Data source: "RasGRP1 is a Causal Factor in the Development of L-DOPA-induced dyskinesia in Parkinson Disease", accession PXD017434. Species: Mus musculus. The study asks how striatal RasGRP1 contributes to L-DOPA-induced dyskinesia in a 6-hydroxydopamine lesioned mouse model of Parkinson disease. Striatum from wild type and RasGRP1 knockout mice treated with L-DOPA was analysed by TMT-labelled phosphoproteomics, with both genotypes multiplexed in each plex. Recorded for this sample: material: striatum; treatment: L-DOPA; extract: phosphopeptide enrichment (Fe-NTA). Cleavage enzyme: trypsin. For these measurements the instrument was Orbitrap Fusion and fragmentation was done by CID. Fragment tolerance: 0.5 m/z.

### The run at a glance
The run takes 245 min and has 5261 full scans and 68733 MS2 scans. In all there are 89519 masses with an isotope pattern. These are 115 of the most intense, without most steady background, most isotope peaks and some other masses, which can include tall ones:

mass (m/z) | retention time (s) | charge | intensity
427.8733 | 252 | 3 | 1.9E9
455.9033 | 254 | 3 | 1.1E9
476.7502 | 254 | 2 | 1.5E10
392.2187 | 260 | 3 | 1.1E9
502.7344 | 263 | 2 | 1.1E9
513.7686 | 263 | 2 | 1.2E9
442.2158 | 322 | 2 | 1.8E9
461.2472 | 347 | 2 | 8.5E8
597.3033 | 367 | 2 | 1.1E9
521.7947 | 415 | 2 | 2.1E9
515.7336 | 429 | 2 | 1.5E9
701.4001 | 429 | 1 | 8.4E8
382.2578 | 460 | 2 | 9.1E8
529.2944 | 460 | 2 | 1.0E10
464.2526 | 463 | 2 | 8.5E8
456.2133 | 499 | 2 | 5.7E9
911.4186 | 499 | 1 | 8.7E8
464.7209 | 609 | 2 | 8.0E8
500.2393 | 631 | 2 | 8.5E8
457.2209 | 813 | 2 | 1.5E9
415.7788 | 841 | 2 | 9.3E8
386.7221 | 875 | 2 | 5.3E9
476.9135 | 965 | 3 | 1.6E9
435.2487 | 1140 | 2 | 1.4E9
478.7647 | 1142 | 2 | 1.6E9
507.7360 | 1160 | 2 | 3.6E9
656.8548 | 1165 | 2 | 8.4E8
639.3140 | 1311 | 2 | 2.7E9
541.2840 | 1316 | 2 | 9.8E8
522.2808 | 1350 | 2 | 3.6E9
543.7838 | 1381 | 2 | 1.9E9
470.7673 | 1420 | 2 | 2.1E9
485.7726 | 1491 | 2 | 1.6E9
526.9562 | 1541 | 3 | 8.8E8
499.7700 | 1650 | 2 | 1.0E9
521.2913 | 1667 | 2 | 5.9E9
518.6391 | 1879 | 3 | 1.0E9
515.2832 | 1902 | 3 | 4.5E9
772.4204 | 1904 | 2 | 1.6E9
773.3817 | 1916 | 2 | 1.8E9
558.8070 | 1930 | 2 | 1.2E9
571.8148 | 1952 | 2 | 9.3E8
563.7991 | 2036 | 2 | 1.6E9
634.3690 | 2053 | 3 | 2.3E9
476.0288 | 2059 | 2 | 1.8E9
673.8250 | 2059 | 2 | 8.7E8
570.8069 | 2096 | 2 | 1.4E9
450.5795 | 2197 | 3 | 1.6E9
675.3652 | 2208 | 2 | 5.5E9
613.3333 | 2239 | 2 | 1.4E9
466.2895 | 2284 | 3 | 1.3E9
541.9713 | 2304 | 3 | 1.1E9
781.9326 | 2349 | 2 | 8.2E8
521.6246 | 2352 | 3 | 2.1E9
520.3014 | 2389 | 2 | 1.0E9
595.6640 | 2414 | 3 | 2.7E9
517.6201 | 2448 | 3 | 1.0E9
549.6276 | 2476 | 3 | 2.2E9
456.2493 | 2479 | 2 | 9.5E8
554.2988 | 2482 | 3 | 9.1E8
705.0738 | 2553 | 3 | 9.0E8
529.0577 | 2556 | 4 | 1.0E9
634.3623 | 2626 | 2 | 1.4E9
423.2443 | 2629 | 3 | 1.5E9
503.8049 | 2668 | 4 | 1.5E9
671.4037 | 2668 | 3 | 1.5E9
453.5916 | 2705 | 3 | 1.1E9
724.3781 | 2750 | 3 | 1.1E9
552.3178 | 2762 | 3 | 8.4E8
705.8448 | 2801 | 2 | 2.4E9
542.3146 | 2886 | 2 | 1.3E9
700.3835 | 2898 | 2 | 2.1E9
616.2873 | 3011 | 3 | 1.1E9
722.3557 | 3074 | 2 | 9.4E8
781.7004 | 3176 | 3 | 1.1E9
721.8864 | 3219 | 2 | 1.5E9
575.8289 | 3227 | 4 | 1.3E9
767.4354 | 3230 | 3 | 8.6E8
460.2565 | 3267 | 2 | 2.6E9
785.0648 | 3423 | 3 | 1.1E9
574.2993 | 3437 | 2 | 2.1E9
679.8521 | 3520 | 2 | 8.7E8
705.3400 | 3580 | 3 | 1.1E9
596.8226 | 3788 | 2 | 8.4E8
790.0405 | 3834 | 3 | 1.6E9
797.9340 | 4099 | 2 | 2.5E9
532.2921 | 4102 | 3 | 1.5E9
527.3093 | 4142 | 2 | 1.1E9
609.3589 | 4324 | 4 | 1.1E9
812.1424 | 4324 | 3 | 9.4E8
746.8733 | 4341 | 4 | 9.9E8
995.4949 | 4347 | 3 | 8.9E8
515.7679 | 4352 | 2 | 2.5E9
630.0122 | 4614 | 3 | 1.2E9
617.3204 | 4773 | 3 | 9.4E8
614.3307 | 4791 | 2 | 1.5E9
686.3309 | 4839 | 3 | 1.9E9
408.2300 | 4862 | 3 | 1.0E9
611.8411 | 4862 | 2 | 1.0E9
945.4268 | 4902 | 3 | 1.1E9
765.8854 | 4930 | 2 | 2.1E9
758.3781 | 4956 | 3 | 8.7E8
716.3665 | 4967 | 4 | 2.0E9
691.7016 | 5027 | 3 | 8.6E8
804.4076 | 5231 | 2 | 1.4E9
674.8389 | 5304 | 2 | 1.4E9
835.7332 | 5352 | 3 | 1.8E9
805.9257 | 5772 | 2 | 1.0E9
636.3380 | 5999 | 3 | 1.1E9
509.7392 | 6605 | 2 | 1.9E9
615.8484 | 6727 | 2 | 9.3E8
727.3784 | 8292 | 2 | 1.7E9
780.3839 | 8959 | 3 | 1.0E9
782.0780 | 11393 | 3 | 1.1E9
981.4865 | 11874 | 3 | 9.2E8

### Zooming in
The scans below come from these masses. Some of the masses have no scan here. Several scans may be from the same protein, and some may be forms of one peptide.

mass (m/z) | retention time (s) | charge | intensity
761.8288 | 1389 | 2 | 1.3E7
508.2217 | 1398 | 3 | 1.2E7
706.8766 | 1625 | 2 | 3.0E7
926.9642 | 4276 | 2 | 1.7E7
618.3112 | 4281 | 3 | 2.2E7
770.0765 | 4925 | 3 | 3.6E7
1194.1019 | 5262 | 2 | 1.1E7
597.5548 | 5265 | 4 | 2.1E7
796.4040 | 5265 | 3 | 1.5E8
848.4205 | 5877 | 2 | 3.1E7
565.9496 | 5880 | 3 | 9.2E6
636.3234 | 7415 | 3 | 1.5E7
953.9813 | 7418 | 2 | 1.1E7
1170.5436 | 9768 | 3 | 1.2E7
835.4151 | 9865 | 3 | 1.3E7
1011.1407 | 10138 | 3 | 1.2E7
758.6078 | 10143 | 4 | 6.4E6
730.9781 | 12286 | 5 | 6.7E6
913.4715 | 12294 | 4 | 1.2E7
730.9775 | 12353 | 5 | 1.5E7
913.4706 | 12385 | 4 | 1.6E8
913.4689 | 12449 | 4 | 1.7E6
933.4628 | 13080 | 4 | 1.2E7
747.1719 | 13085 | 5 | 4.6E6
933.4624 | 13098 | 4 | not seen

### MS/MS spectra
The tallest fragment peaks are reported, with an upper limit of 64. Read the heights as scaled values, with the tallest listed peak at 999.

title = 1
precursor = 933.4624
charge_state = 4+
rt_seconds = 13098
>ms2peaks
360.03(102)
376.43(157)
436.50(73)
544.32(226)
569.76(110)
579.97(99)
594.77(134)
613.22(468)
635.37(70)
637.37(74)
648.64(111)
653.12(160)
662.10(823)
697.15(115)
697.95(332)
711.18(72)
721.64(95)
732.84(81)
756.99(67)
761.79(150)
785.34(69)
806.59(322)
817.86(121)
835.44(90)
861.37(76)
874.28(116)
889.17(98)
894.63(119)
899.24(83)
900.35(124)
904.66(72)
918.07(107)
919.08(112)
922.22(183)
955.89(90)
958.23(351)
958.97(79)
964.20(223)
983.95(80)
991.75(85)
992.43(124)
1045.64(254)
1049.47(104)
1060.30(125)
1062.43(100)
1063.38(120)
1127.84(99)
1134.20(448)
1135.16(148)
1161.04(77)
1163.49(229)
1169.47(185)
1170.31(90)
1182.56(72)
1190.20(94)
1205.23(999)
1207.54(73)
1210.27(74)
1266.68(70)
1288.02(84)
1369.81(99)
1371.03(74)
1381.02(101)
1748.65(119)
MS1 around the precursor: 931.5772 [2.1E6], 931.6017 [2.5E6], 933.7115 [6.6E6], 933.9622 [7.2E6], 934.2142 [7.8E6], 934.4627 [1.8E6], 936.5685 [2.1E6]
Putative IDs: {"(tmt)-GAS(ph)PVPESSLTADLLSVDAFAAPSPASTAS(ph)PAK(tmt)": "65%", "(tmt)-GASPVPES(ph)SLTADLLSVDAFAAPSPASTAS(ph)PAK(tmt)": "10%", "(tmt)-GASPVPESS(ph)LTADLLSVDAFAAPSPASTAS(ph)PAK(tmt)": "10%"}
The site of the modification is ambiguous.
From: Clathrin coat assembly protein AP180 (Snap91, Q61548)
Peak identities for the leading candidate:
376.43: y1
544.32: y3
569.76: y9++
648.64: y12-H3PO4++
662.10: y11++
711.18: y4
732.84: y13++
785.34: y6-H3PO4
806.59: y14++
899.24: y16++
918.07: b16++
992.43: y18++
1049.47: y19++
1134.20: b20++
1163.49: y21++
1169.47: b21++
1205.23: b22++
1207.54: y10-H2O
1381.02: b26++

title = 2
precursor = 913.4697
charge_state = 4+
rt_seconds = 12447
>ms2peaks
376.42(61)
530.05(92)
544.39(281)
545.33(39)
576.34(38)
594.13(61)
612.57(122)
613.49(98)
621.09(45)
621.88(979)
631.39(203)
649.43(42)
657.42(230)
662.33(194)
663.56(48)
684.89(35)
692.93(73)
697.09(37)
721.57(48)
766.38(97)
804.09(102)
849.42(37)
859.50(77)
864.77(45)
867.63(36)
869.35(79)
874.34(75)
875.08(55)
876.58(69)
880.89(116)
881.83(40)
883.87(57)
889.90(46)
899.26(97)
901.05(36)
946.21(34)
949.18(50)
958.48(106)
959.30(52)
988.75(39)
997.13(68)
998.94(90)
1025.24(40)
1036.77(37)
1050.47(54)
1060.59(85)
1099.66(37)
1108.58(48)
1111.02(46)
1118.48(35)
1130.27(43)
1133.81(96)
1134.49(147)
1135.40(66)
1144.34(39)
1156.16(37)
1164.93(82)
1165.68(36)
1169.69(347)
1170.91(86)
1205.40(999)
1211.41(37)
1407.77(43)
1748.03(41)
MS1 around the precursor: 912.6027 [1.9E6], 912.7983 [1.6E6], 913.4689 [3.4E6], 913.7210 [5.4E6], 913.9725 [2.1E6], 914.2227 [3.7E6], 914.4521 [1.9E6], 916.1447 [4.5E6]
Putative IDs: {"(tmt)-GASPVPES(ph)SLTADLLSVDAFAAPSPASTASPAK(tmt)": "30%", "(tmt)-GASPVPESS(ph)LTADLLSVDAFAAPSPASTASPAK(tmt)": "30%", "(tmt)-GASPVPESSLTADLLS(ph)VDAFAAPSPASTASPAK(tmt)": "15%", "(tmt)-GASPVPESSLT(ph)ADLLSVDAFAAPSPASTASPAK(tmt)": "10%"}
The site of the modification is ambiguous.
From: Clathrin coat assembly protein AP180 (Snap91, Q61548), if the peptide is right
Peak identities for the leading candidate:
376.42: y1
530.05: y9++
544.39: y3
545.33: y3 13C
621.88: y11++
631.39: y4
657.42: y12++
692.93: y13++
766.38: y14++
849.42: b7-H2O
859.50: y16++
867.63: b7
958.48: b17-H2O++
1025.24: b18++
1060.59: b19++
1134.49: b20++
1156.16: b22-H3PO4++
1169.69: b21++
1205.40: b22++
1748.03: b15

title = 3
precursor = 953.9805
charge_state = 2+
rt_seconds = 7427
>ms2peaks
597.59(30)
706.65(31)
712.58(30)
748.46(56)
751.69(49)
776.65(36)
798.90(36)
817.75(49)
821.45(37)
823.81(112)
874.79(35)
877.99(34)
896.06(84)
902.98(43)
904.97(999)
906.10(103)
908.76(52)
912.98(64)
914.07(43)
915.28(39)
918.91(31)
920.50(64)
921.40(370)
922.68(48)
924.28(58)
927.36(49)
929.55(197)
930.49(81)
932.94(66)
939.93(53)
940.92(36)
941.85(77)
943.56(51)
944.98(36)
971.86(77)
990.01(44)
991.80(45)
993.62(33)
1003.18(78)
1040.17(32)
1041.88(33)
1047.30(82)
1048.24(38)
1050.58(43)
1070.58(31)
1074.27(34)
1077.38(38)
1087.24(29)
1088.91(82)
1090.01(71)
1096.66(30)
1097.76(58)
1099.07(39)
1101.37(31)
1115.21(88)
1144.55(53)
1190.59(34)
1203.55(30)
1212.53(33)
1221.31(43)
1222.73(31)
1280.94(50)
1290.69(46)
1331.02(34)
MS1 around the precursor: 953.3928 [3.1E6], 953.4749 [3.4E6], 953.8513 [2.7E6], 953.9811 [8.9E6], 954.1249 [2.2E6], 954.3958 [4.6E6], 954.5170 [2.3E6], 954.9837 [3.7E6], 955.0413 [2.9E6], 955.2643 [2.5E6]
Putative IDs: {"(tmt)-QGS(ph)LDIYSTAEGK(tmt)": "55%"}
From: SHC-transforming protein 3 (Shc3, Q61120), if the peptide is right
Peak identities:
712.58: b5-H3PO4
821.45: y6
904.97: parent-H3PO4++

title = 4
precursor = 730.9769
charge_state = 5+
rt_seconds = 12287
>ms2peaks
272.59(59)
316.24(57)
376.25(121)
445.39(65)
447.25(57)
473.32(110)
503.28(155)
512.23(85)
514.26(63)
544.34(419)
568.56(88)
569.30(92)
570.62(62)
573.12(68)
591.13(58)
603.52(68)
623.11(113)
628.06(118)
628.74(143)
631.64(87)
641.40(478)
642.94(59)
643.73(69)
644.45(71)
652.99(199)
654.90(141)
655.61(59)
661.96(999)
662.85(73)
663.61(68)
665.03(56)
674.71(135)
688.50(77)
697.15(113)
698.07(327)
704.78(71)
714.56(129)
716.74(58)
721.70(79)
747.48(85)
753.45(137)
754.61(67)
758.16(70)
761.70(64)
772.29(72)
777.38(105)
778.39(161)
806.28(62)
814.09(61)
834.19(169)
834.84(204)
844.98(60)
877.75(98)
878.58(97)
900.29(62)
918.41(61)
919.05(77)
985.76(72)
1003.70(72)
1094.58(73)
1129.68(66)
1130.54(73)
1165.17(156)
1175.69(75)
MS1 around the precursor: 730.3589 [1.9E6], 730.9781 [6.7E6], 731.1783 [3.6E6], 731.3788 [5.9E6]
Putative IDs: {"(tmt)-GASPVPESSLTADLLSVDAFAAPS(ph)PASTASPAK(tmt)": "30%", "(tmt)-GASPVPESSLTADLLSVDAFAAPSPAS(ph)TASPAK(tmt)": "25%", "(tmt)-GASPVPESSLTADLLSVDAFAAPSPAST(ph)ASPAK(tmt)": "20%", "(tmt)-GASPVPESSLTADLLSVDAFAAPSPASTAS(ph)PAK(tmt)": "15%"}
The site of the modification is ambiguous.
From: Clathrin coat assembly protein AP180 (Snap91, Q61548)
Peak identities for the leading candidate:
316.24: y4++
376.25: y1
445.39: b3
447.25: y2
544.34: y3
641.40: b5
661.96: y11++
1129.68: b21++
1165.17: b22++

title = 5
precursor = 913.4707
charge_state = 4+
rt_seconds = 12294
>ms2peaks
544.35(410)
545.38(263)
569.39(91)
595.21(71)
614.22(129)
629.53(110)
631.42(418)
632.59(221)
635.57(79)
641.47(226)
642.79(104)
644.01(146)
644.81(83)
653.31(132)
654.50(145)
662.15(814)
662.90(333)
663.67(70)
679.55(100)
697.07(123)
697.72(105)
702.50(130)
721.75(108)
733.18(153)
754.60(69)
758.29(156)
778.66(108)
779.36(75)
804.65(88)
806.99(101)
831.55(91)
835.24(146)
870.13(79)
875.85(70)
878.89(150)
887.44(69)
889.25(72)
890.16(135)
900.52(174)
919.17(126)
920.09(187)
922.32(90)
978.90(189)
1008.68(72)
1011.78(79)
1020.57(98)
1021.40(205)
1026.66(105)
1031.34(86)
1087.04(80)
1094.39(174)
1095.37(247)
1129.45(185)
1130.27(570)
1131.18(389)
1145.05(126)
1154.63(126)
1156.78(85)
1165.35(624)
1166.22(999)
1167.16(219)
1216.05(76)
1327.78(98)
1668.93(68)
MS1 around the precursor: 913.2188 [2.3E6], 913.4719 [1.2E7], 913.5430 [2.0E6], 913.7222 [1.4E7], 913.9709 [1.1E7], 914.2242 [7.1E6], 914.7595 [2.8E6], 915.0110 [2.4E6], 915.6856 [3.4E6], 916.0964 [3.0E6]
Putative IDs: {"(tmt)-GASPVPESSLTADLLSVDAFAAPS(ph)PASTASPAK(tmt)": "70%", "(tmt)-GASPVPESSLTADLLSVDAFAAPSPAS(ph)TASPAK(tmt)": "10%", "(tmt)-GASPVPESSLTADLLSVDAFAAPSPAST(ph)ASPAK(tmt)": "5%"}
The site of the modification is ambiguous.
From: Clathrin coat assembly protein AP180 (Snap91, Q61548)
Peak identities for the leading candidate:
544.35: y3
631.42: y4
632.59: y4 13C
641.47: b5
662.15: y11++
697.72: y12++
702.50: y5
733.18: y13++
889.25: parent-H3PO4++++
1011.78: b19-H2O++
1020.57: b19++
1094.39: b20++
1154.63: b10
1165.35: b22++

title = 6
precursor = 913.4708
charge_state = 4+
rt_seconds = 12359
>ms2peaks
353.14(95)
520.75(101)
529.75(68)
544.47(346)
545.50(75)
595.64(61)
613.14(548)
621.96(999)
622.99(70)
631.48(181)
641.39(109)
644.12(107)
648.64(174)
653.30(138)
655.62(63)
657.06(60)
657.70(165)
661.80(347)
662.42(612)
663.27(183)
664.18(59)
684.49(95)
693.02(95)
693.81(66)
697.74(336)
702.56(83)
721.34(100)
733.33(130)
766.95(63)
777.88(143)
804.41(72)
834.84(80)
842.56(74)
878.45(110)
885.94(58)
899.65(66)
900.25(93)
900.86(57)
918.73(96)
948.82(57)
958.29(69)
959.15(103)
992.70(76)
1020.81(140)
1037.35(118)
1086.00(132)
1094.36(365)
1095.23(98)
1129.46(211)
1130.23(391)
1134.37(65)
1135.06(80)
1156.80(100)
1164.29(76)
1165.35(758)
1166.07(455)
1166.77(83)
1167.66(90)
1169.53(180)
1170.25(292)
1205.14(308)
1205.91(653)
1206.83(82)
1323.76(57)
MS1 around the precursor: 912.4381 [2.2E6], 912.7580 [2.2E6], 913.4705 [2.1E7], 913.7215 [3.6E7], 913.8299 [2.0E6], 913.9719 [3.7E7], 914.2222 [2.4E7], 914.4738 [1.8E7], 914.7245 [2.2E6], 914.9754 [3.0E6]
Putative IDs: {"(tmt)-GASPVPESSLTADLLSVDAFAAPS(ph)PASTASPAK(tmt)": "50%", "(tmt)-GASPVPESSLTADLLSVDAFAAPSPAS(ph)TASPAK(tmt)": "20%", "(tmt)-GASPVPESSLTADLLSVDAFAAPSPAST(ph)ASPAK(tmt)": "15%"}
The site of the modification is ambiguous.
From: Clathrin coat assembly protein AP180 (Snap91, Q61548)
Peak identities for the leading candidate:
529.75: y9++
544.47: y3
545.50: y3 13C
613.14: y11-H3PO4++ or y10++
631.48: y4
641.39: b5
648.64: y12-H3PO4++
661.80: y11++
697.74: y12++
702.56: y5
878.45: b16++
899.65: y16++
900.25: y17-H3PO4++
918.73: b17-H2O++
948.82: y17++
992.70: y18++
1020.81: b19++
1094.36: b20++
1129.46: b21++
1165.35: b22++

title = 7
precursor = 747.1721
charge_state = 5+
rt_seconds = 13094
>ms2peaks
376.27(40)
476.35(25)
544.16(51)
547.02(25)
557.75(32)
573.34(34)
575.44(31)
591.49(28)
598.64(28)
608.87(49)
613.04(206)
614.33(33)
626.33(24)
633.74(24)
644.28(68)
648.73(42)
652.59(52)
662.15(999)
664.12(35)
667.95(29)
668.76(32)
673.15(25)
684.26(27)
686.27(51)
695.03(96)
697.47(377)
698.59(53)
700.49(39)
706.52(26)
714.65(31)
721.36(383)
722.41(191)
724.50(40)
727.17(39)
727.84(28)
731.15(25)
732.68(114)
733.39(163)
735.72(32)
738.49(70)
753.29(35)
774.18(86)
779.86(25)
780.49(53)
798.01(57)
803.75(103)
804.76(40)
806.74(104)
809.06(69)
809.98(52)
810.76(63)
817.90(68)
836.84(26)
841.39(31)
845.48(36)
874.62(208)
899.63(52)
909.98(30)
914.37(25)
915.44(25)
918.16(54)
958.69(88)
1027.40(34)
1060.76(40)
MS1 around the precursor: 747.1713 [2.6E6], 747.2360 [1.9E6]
Putative IDs: {"(tmt)-GAS(ph)PVPESSLTADLLSVDAFAAPSPASTAS(ph)PAK(tmt) with an M+1 precursor": "35%", "(tmt)-GAS(ph)PVPESSLTADLLSVDAFAAPS(ph)PASTASPAK(tmt) with an M+1 precursor": "10%", "(tmt)-GAS(ph)PVPESSLTADLLSVDAFAAPSPAS(ph)TASPAK(tmt) with an M+1 precursor": "5%", "(tmt)-GASPVPES(ph)SLTADLLSVDAFAAPSPASTAS(ph)PAK(tmt) with an M+1 precursor": "5%"}
The site of the modification is ambiguous.
From: Clathrin coat assembly protein AP180 (Snap91, Q61548), if the peptide is right
Peak identities for the leading candidate:
376.27: y1
662.15: y11++
697.47: y12++
721.36: b5
722.41: b5 13C
732.68: y13++
806.74: y14++
874.62: b15++
958.69: b17-H2O++

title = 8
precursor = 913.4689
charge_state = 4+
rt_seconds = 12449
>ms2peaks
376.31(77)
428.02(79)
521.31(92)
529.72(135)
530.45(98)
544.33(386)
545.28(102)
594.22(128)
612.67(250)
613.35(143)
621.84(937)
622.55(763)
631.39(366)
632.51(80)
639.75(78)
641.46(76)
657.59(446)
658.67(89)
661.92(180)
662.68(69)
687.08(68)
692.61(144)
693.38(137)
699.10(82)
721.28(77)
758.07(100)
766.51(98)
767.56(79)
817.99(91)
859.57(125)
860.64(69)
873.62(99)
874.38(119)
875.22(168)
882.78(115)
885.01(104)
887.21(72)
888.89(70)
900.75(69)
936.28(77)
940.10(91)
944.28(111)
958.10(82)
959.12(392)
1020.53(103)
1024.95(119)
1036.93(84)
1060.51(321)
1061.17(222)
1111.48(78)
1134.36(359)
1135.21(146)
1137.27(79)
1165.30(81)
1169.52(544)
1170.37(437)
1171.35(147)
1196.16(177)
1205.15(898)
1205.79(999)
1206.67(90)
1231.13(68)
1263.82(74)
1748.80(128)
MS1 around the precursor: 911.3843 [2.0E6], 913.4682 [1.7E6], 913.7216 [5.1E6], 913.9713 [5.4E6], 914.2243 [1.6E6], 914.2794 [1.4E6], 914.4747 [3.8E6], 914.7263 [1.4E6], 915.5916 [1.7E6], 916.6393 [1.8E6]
Putative IDs: {"(tmt)-GAS(ph)PVPESSLTADLLSVDAFAAPSPASTASPAK(tmt)": "20%", "(tmt)-GASPVPES(ph)SLTADLLSVDAFAAPSPASTASPAK(tmt)": "20%", "(tmt)-GASPVPESSLT(ph)ADLLSVDAFAAPSPASTASPAK(tmt)": "20%", "(tmt)-GASPVPESS(ph)LTADLLSVDAFAAPSPASTASPAK(tmt)": "15%"}
The site of the modification is ambiguous.
From: Clathrin coat assembly protein AP180 (Snap91, Q61548), if the peptide is right
Peak identities for the leading candidate:
376.31: y1
529.72: y9++
544.33: y3
545.28: y3 13C
594.22: a4
613.35: y4-H2O
621.84: y11++
631.39: y4
632.51: y4 13C
657.59: y12++
721.28: b5
766.51: y14++
859.57: y16++
874.38: b15++
1024.95: b18++
1060.51: b19++
1134.36: b20++
1169.52: b21++
1196.16: b22-H2O++
1205.15: b22++

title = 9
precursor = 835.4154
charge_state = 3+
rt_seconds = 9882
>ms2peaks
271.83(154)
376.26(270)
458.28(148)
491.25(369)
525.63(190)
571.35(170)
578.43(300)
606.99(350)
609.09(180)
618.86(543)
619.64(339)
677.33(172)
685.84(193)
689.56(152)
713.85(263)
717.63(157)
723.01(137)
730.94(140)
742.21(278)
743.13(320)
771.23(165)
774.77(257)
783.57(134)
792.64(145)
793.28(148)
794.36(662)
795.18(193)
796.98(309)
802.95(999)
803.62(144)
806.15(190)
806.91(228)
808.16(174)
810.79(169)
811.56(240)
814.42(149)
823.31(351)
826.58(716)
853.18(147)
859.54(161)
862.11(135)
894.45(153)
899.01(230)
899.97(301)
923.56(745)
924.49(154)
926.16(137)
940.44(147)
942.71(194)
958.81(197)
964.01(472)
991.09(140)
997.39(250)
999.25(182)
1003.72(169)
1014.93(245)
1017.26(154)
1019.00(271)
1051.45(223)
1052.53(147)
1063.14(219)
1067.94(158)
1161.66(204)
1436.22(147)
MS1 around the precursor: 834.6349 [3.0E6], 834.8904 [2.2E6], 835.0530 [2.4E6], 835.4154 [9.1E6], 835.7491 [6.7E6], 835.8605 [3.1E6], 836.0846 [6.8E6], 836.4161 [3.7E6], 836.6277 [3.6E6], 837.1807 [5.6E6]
Putative IDs: {"(tmt)-LGAGALNPGS(ph)YASLEDTSDK(tmt)": "60%", "(tmt)-LGAGALNPGSYAS(ph)LEDTSDK(tmt)": "35%"}
The site of the modification is ambiguous.
From: CLIP-associating protein 2 (Clasp2, Q8BRT1)
Peak identities for the leading candidate:
376.26: y1
491.25: y2
525.63: b10-H3PO4++
578.43: y3
606.99: b11-H3PO4++
685.84: b13-H3PO4++
713.85: y11-H3PO4++
794.36: y5
795.18: y5 13C
802.95: parent-H3PO4+++
806.91: b15-H3PO4++
826.58: b7
923.56: y6 or b8
958.81: b18-H3PO4++
964.01: b17++

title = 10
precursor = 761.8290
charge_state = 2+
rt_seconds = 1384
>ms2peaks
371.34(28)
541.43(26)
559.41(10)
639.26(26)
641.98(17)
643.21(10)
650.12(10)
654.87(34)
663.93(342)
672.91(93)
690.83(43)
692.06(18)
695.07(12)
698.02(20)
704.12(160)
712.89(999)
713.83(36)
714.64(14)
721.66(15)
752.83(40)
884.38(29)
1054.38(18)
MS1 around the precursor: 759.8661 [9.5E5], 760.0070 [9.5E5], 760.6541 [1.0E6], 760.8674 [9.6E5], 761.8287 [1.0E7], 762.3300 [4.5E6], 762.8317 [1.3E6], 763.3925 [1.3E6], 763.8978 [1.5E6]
Putative IDs: {"(tmt)-ES(ph)SRDTS(ph)PVR": "25%", "(tmt)-ESS(ph)RDTS(ph)PVR": "25%"}
The site of the modification is ambiguous.
From: CLIP-associating protein 2 (Clasp2, Q8BRT1), if the peptide is right
Peak identities for the leading candidate:
371.34: y3
541.43: y5-H3PO4
639.26: y5
712.89: parent-H3PO4++
752.83: parent-H2O++
884.38: b5
1054.38: b7-H3PO4

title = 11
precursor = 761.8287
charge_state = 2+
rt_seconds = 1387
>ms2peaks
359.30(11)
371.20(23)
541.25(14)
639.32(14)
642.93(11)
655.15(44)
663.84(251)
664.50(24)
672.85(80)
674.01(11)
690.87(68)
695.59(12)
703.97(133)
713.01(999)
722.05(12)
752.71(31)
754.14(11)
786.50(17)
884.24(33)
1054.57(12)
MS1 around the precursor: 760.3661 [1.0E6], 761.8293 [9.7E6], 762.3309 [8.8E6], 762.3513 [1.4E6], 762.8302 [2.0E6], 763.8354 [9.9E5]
Putative IDs: {"(tmt)-ES(ph)SRDTS(ph)PVR": "40%", "(tmt)-ESS(ph)RDTS(ph)PVR": "40%"}
The site of the modification is ambiguous.
From: CLIP-associating protein 2 (Clasp2, Q8BRT1), if the peptide is right
Peak identities for the leading candidate:
371.20: y3
541.25: y5-H3PO4
713.01: parent-H3PO4++
752.71: parent-H2O++
786.50: b5-H3PO4
884.24: b5

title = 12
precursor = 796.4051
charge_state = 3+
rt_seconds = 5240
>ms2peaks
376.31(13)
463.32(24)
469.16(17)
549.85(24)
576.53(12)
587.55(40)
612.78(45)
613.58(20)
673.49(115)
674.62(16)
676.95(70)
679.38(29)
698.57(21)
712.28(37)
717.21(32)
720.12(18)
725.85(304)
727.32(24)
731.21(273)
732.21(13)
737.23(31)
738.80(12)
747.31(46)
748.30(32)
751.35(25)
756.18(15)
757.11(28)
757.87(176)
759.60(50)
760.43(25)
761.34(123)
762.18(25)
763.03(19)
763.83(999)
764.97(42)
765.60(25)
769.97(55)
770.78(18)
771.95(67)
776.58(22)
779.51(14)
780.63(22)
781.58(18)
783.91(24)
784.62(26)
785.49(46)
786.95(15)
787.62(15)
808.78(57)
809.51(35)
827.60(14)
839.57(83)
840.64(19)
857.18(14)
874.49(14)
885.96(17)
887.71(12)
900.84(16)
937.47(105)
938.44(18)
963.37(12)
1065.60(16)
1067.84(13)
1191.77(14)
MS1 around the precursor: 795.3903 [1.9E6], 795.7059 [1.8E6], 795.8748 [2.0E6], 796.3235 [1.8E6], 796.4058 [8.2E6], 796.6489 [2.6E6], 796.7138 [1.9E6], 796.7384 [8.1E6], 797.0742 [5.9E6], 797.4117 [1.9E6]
Putative IDs: {"(tmt)-K(tmt)PGNNEGS(ph)GAPS(ph)PLSK(tmt)": "99%"}
From: Clathrin coat assembly protein AP180 (Snap91, Q61548)
Peak identities:
463.32: y2
549.85: b6++
587.55: b1
612.78: b8-H3PO4++
673.49: y4
674.62: y4 13C
676.95: b10-H3PO4++
725.85: b10++
757.87: y12-H2O++
763.83: parent-H3PO4+++
808.78: b12-H3PO4++
839.57: y6-H3PO4
840.64: y6-H3PO4 13C
937.47: y6
938.44: y6 13C

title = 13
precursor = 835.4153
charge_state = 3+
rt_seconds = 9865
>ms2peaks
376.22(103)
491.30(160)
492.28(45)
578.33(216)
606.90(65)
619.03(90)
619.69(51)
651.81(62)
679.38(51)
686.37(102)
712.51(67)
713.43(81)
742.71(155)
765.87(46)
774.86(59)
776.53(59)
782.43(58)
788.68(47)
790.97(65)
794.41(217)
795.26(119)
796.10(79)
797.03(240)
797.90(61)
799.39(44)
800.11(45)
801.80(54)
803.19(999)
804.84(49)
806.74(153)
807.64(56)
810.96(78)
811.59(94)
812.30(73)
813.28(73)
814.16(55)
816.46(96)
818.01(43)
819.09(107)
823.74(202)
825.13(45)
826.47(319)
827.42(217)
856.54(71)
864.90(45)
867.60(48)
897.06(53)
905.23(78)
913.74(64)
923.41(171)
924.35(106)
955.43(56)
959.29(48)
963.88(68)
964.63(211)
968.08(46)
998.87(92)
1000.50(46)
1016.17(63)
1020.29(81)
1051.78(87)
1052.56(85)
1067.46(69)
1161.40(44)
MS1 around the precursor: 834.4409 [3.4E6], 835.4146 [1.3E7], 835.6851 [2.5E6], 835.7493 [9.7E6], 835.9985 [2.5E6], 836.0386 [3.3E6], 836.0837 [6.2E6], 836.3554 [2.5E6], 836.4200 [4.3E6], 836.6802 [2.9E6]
Putative IDs: {"(tmt)-LGAGALNPGSYAS(ph)LEDTSDK(tmt)": "50%", "(tmt)-LGAGALNPGS(ph)YASLEDTSDK(tmt)": "40%", "(tmt)-LGAGALNPGSY(ph)ASLEDTSDK(tmt)": "5%"}
The site of the modification is ambiguous.
From: CLIP-associating protein 2 (Clasp2, Q8BRT1)
Peak identities for the leading candidate:
376.22: y1
491.30: y2
492.28: y2 13C
578.33: y3
679.38: y4
712.51: b6
742.71: b14-H3PO4++ or y12-H3PO4++
790.97: y13-H3PO4++
794.41: y5
795.26: y5 13C
803.19: parent-H3PO4+++
826.47: b7
827.42: b7 13C
897.06: y14++
923.41: y6
924.35: y6 13C
963.88: b17++
1016.17: b19-H3PO4++

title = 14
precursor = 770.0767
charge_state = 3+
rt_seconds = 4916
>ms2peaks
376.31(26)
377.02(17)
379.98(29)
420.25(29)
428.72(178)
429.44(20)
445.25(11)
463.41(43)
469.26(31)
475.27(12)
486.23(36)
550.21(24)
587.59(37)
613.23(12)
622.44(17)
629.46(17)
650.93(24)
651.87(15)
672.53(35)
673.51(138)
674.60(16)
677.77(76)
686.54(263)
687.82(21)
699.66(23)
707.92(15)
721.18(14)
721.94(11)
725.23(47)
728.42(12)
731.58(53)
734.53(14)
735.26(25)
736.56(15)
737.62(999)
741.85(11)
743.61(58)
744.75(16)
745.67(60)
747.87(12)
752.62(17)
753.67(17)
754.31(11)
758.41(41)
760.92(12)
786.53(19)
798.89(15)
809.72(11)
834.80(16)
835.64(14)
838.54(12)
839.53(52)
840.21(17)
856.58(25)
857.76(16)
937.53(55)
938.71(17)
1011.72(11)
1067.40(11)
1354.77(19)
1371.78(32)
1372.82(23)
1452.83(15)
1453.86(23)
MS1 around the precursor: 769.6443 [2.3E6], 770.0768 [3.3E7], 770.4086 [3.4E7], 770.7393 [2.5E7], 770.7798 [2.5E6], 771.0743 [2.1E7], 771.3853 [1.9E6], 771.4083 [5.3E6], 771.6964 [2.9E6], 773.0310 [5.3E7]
Putative IDs: {"(tmt)-K(tmt)PGN(deam)NEGSGAPSPLS(ph)K(tmt)": "50%"}
From: Clathrin coat assembly protein AP180 (Snap91, Q61548), if the peptide is right
Peak identities:
376.31: y1
428.72: b4++
469.26: y6++
587.59: b1
650.93: b9++
686.54: b10++
737.62: parent-H3PO4+++
856.58: b4
857.76: b4 13C
937.53: y6
938.71: y6 13C
1371.78: b10
1372.82: b10 13C

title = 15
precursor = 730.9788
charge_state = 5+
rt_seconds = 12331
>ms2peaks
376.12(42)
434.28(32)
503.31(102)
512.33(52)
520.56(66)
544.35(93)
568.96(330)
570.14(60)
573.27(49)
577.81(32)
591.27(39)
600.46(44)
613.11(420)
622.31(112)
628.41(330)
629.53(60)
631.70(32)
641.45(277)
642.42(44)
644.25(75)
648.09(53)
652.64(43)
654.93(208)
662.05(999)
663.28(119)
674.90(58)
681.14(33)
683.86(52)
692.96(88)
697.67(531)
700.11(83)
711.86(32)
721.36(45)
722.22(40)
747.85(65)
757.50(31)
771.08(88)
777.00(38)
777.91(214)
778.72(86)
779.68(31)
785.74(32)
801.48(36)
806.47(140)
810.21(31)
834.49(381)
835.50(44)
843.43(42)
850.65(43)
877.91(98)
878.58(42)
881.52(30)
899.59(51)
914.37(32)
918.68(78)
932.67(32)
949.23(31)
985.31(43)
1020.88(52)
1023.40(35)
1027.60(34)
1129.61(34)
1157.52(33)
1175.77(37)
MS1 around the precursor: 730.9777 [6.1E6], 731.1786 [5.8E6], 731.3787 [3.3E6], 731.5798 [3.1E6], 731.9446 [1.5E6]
Putative IDs: {"(tmt)-GASPVPESSLTADLLSVDAFAAPSPASTAS(ph)PAK(tmt)": "60%", "(tmt)-GASPVPESSLTADLLSVDAFAAPS(ph)PASTASPAK(tmt)": "10%", "(tmt)-GASPVPESSLTADLLSVDAFAAPSPAS(ph)TASPAK(tmt)": "10%", "(tmt)-GASPVPESSLTADLLSVDAFAAPSPAST(ph)ASPAK(tmt)": "5%"}
The site of the modification is ambiguous.
From: Clathrin coat assembly protein AP180 (Snap91, Q61548)
Peak identities for the leading candidate:
544.35: y3
613.11: y11-H3PO4++ or y10++
628.41: b11++
641.45: b5
642.42: b5 13C
662.05: y11++
697.67: y12++
757.50: y14-H3PO4++
777.91: b14++
806.47: y14++
834.49: b15++
877.91: b16++
899.59: y16++

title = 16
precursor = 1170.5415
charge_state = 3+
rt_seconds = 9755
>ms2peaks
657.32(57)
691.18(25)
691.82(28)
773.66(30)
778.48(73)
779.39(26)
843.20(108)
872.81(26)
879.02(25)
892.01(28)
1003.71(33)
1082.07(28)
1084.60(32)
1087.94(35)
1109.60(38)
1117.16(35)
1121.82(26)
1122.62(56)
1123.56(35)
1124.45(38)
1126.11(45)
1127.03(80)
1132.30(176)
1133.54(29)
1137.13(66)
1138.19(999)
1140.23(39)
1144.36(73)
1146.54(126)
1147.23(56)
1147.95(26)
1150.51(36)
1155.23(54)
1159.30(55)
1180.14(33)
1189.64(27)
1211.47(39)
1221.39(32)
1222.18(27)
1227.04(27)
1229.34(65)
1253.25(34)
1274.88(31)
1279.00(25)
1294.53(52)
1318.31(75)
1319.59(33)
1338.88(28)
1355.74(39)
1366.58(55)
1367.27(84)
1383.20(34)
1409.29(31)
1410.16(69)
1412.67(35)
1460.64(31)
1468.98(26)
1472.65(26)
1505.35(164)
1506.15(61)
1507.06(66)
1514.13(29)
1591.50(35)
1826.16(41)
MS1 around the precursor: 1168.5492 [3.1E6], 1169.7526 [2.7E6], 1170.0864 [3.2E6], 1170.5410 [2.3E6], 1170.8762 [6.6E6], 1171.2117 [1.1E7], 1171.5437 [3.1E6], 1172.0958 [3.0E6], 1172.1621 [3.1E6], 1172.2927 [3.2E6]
Putative IDs: no confident match

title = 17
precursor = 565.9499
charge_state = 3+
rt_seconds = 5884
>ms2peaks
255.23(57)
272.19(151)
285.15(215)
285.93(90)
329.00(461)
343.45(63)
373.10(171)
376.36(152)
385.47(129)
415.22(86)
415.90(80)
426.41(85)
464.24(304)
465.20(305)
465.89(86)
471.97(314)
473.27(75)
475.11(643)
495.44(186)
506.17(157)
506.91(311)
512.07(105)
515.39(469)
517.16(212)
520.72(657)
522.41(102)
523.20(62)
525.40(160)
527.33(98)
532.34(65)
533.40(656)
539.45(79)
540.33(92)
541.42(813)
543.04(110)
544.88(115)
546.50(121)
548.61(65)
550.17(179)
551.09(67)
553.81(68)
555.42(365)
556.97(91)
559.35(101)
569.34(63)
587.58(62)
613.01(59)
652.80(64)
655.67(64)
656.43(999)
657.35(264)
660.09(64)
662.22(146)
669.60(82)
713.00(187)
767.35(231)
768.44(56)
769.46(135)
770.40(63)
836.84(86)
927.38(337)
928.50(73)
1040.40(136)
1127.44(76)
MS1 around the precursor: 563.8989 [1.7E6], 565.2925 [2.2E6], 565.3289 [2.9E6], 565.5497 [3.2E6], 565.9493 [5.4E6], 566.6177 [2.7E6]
Putative IDs: {"(tmt)-AAS(ph)VEC(cam)ISPVTPR": "99%"}
From: SHC-transforming protein 3 (Shc3, Q61120)
Peak identities:
255.23: y2-NH3
272.19: y2
285.15: y5++
329.00: y6++
373.10: y3
376.36: y7-H2O++
385.47: y7++
415.22: b6-H3PO4++
464.24: b6++
465.20: y8++
471.97: b7-H3PO4++
515.39: b8-H3PO4++
520.72: b7++
533.40: parent-H3PO4+++
540.33: b4-H3PO4
555.42: b8-H2O++
569.34: y5
613.01: b9++
656.43: y6
657.35: y6 13C
662.22: b10++
713.00: b11++
767.35: b5
768.44: b5 13C
769.46: y7
770.40: y7 13C
927.38: b6
928.50: b6 13C
1040.40: b7
1127.44: b8

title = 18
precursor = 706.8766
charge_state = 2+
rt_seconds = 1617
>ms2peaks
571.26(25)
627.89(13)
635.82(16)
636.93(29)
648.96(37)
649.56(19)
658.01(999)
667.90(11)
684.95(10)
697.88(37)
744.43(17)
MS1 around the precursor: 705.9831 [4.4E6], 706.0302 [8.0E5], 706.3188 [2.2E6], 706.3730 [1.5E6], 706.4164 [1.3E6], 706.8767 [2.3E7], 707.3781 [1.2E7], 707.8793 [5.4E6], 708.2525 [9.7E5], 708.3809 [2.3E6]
Putative IDs: {"(tmt)-TTSRS(ph)PVLSR": "40%", "(tmt)-TTS(ph)RSPVLSR": "10%", "(tmt)-TT(ph)SRSPVLSR": "5%"}
The site of the modification is ambiguous.
From: Mitogen-activated protein kinase kinase kinase kinase 4 (Map4k4, P97820), if the peptide is right
Peak identities for the leading candidate:
571.26: y5
658.01: parent-H3PO4++
697.88: parent-H2O++
744.43: b5-H3PO4

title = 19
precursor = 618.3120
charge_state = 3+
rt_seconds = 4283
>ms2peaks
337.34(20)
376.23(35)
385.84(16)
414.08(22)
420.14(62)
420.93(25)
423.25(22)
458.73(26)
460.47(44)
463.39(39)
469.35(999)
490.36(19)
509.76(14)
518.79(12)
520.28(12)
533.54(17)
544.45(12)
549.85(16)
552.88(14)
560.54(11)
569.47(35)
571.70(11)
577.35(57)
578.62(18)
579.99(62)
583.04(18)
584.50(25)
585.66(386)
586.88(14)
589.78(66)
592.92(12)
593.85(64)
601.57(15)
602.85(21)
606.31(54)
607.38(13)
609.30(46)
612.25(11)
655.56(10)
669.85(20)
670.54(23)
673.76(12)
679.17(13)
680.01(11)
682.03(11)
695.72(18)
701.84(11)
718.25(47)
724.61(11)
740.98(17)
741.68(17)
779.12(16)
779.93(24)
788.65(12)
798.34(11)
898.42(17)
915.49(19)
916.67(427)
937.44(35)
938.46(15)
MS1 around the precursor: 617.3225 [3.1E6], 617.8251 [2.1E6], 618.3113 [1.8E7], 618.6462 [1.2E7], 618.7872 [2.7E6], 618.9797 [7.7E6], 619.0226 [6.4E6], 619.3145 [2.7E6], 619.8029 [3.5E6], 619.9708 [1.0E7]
Relative to scan 12, this peptide measures about 534.28 Da lighter. The peaks in common include that scan's y2 and y6. Shifted by that mass, divided by the ion's charge: scan 12's b10++ to 458.73 (b8++ here).
Putative IDs: {"(tmt)-GNNEGSGAPS(ph)PLSK(tmt)": "99%"}
From: Clathrin coat assembly protein AP180 (Snap91, Q61548)
Peak identities:
376.23: y1
423.25: b7++
458.73: b8++
463.39: y2
469.35: y6++
585.66: parent-H3PO4+++
916.67: b8
937.44: y6
938.46: y6 13C

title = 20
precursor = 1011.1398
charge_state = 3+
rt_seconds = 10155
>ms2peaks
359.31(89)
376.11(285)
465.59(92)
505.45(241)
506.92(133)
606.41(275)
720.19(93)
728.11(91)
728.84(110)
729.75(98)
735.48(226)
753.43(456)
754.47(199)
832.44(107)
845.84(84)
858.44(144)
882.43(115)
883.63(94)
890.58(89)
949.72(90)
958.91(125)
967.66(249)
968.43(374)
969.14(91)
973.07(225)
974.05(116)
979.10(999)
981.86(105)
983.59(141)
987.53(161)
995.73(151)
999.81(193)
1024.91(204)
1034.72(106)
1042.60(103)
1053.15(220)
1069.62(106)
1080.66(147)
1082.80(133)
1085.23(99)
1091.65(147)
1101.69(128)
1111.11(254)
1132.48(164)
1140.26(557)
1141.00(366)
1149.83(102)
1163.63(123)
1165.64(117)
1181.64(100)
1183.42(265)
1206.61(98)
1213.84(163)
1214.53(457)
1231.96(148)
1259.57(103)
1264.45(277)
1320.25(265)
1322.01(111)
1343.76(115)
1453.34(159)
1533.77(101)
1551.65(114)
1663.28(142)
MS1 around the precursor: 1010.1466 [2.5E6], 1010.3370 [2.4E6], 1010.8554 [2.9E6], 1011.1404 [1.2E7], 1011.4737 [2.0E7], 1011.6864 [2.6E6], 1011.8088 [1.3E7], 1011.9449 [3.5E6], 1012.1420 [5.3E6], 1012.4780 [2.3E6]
Putative IDs: {"(tmt)-EPSGQPEDS(ph)PEAETSTLDVFTEK(tmt)": "85%", "(tmt)-EPSGQPEDSPEAET(ph)STLDVFTEK(tmt)": "5%"}
The site of the modification is ambiguous.
From: Phosphofurin acidic cluster sorting protein 2 (Pacs2, Q3V3Q7)
Peak identities for the leading candidate:
359.31: b1 or y1-NH3
376.11: y1
505.45: y2
606.41: y3
735.48: y4-H2O
753.43: y4
754.47: y4 13C
882.43: b14++
967.66: y6
981.86: y15++
1069.62: b8
1080.66: y7
1140.26: b19++
1163.63: y8-H2O
1181.64: y8
1213.84: b20++
1264.45: b21++
1533.77: b12

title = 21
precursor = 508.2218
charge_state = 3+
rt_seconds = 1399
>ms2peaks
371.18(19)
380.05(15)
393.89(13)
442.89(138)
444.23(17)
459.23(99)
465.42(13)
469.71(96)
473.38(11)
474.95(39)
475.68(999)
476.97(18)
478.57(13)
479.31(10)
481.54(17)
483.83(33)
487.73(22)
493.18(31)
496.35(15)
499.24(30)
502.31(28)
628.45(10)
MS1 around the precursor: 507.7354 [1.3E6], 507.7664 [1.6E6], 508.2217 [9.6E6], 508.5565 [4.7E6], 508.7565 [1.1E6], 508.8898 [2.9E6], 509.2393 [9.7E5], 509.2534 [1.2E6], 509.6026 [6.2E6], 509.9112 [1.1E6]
Putative IDs: {"(tmt)-ES(ph)SRDTS(ph)PVR": "60%", "(tmt)-ESS(ph)RDTS(ph)PVR": "25%"}
The site of the modification is ambiguous.
From: CLIP-associating protein 2 (Clasp2, Q8BRT1)
Peak identities for the leading candidate:
442.89: b5++
475.68: parent-H3PO4+++
493.18: b6++
499.24: y8++
502.31: parent-H2O+++

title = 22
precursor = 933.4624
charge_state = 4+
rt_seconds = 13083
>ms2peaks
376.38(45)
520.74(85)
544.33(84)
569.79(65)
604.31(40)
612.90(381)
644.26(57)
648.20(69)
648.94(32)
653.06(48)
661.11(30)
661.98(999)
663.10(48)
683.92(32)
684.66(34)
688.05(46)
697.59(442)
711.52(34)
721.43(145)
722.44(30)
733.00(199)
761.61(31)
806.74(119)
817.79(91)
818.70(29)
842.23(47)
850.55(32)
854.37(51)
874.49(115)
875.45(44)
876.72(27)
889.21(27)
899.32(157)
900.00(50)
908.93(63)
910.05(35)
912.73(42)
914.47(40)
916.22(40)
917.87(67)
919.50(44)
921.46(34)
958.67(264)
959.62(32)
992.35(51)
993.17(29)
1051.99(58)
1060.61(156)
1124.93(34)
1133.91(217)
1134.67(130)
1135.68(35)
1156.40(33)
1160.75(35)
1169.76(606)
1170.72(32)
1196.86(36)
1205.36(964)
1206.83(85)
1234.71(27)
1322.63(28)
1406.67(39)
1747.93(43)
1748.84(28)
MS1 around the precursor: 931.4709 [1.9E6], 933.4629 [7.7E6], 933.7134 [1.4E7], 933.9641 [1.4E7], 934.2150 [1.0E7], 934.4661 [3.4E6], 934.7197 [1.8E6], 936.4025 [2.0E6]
Putative IDs: {"(tmt)-GAS(ph)PVPESSLTADLLSVDAFAAPSPASTAS(ph)PAK(tmt)": "90%"}
From: Clathrin coat assembly protein AP180 (Snap91, Q61548)
Peak identities:
376.38: y1
520.74: y9-H3PO4++
544.33: y3
569.79: y9++
604.31: b4-H2O
612.90: y11-H3PO4++
661.98: y11++
683.92: y13-H3PO4++
697.59: y12++
711.52: y4
721.43: b5
722.44: b5 13C
733.00: y13++
806.74: y14++
817.79: b14++
850.55: y16-H3PO4++
874.49: b15++
899.32: y16++
919.50: a7
958.67: b17-H2O++
1060.61: b19++
1133.91: b20++
1156.40: b22-H3PO4++
1160.75: b21-H2O++
1169.76: b21++
1205.36: b22++
1234.71: b10
1322.63: y11
1406.67: b12
1747.93: b15
1748.84: b15 13C

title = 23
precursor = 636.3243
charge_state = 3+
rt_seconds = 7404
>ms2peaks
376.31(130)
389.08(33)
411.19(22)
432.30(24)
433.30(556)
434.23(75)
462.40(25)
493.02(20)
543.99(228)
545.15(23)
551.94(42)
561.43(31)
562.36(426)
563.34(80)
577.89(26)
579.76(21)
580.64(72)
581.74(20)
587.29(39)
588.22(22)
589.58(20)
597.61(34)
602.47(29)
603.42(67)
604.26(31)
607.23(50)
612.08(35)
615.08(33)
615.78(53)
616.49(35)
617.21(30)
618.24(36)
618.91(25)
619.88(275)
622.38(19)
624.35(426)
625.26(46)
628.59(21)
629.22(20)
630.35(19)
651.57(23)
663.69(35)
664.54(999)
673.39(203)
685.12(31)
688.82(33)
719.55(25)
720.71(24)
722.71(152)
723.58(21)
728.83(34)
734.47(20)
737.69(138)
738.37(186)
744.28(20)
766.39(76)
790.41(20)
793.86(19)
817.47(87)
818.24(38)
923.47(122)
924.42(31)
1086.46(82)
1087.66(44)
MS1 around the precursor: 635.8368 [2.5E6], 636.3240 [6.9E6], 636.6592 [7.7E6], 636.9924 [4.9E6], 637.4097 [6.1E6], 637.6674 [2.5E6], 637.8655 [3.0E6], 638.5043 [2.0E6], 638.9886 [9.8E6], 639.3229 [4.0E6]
Putative IDs: {"(tmt)-QGS(ph)LDIYSTAEGK(tmt)": "95%"}
From: SHC-transforming protein 3 (Shc3, Q61120)
Peak identities:
376.31: y1
433.30: y2
434.23: y2 13C
543.99: b7++
562.36: y3
563.34: y3 13C
587.29: b8++
624.35: b10-H3PO4++
664.54: b10-H2O++
673.39: b10++
734.47: y5
737.69: b11++ or y11-H2O++
923.47: b6
924.42: b6 13C
1086.46: b7

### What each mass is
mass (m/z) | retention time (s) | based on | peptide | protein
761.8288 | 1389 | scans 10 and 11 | (tmt)-ES(ph)SRDTS(ph)PVR (only a guess) | Clasp2, if the peptide is right
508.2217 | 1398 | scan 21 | (tmt)-ES(ph)SRDTS(ph)PVR (site uncertain) | Clasp2
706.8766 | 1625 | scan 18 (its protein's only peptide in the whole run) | (tmt)-TTSRS(ph)PVLSR (only a guess) | Map4k4, if the peptide is right (rests on one peptide)
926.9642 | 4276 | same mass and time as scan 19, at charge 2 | (tmt)-GNNEGSGAPS(ph)PLSK(tmt) | Snap91
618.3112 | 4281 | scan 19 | (tmt)-GNNEGSGAPS(ph)PLSK(tmt) | Snap91
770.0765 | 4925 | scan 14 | (tmt)-K(tmt)PGN(deam)NEGSGAPSPLS(ph)K(tmt) (only a guess) | Snap91, if the peptide is right
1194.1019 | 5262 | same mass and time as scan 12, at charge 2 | (tmt)-K(tmt)PGNNEGS(ph)GAPS(ph)PLSK(tmt) | Snap91
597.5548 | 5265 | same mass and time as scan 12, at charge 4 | (tmt)-K(tmt)PGNNEGS(ph)GAPS(ph)PLSK(tmt) | Snap91
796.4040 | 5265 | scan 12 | (tmt)-K(tmt)PGNNEGS(ph)GAPS(ph)PLSK(tmt) | Snap91
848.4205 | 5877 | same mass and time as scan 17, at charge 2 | (tmt)-AAS(ph)VEC(cam)ISPVTPR | Shc3
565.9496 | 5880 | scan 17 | (tmt)-AAS(ph)VEC(cam)ISPVTPR | Shc3
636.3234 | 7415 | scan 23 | (tmt)-QGS(ph)LDIYSTAEGK(tmt) | Shc3
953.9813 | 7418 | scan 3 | (tmt)-QGS(ph)LDIYSTAEGK(tmt) (uncertain) | Shc3, if the peptide is right
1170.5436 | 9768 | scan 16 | unassigned | -
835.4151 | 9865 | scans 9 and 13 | (tmt)-LGAGALNPGS(ph)YASLEDTSDK(tmt) (site uncertain) | Clasp2
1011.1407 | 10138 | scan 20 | (tmt)-EPSGQPEDS(ph)PEAETSTLDVFTEK(tmt) (site uncertain) | Pacs2
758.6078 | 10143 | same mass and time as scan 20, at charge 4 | (tmt)-EPSGQPEDS(ph)PEAETSTLDVFTEK(tmt) (site uncertain) | Pacs2
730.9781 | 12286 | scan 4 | (tmt)-GASPVPESSLTADLLSVDAFAAPS(ph)PASTASPAK(tmt) (site uncertain) | Snap91
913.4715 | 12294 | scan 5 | (tmt)-GASPVPESSLTADLLSVDAFAAPS(ph)PASTASPAK(tmt) (site uncertain) | Snap91
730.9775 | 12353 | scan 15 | (tmt)-GASPVPESSLTADLLSVDAFAAPSPASTAS(ph)PAK(tmt) (site uncertain) | Snap91
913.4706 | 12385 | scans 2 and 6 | (tmt)-GASPVPESSLTADLLSVDAFAAPS(ph)PASTASPAK(tmt) (site uncertain) | Snap91
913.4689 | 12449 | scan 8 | (tmt)-GAS(ph)PVPESSLTADLLSVDAFAAPSPASTASPAK(tmt) (only a guess) | Snap91, if the peptide is right
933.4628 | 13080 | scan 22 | (tmt)-GAS(ph)PVPESSLTADLLSVDAFAAPSPASTAS(ph)PAK(tmt) | Snap91
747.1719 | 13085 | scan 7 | (tmt)-GAS(ph)PVPESSLTADLLSVDAFAAPSPASTAS(ph)PAK(tmt) with an M+1 precursor (only a guess) | Snap91, if the peptide is right
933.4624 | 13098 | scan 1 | (tmt)-GAS(ph)PVPESSLTADLLSVDAFAAPSPASTAS(ph)PAK(tmt) (site uncertain) | Snap91

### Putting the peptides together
- Scans 1, 4, 5, 6, 12, 15, 19 and 22: 3 peptides of Clathrin coat assembly protein AP180 (Snap91, Q61548). These scans cover residues 289-304 and 598-630 of its 901 residues. Scans 2, 7, 8 and 14 may belong here too.
- Scans 9, 13 and 21: 2 peptides of CLIP-associating protein 2 (Clasp2, Q8BRT1). These scans cover residues 401-420 and 541-550 of its 1286 residues. Scans 10 and 11 may belong here too.
- Scans 17 and 23: 2 peptides of SHC-transforming protein 3 (Shc3, Q61120). These scans cover residues 280-292 and 352-364 of its 474 residues. Scan 3 may belong here too.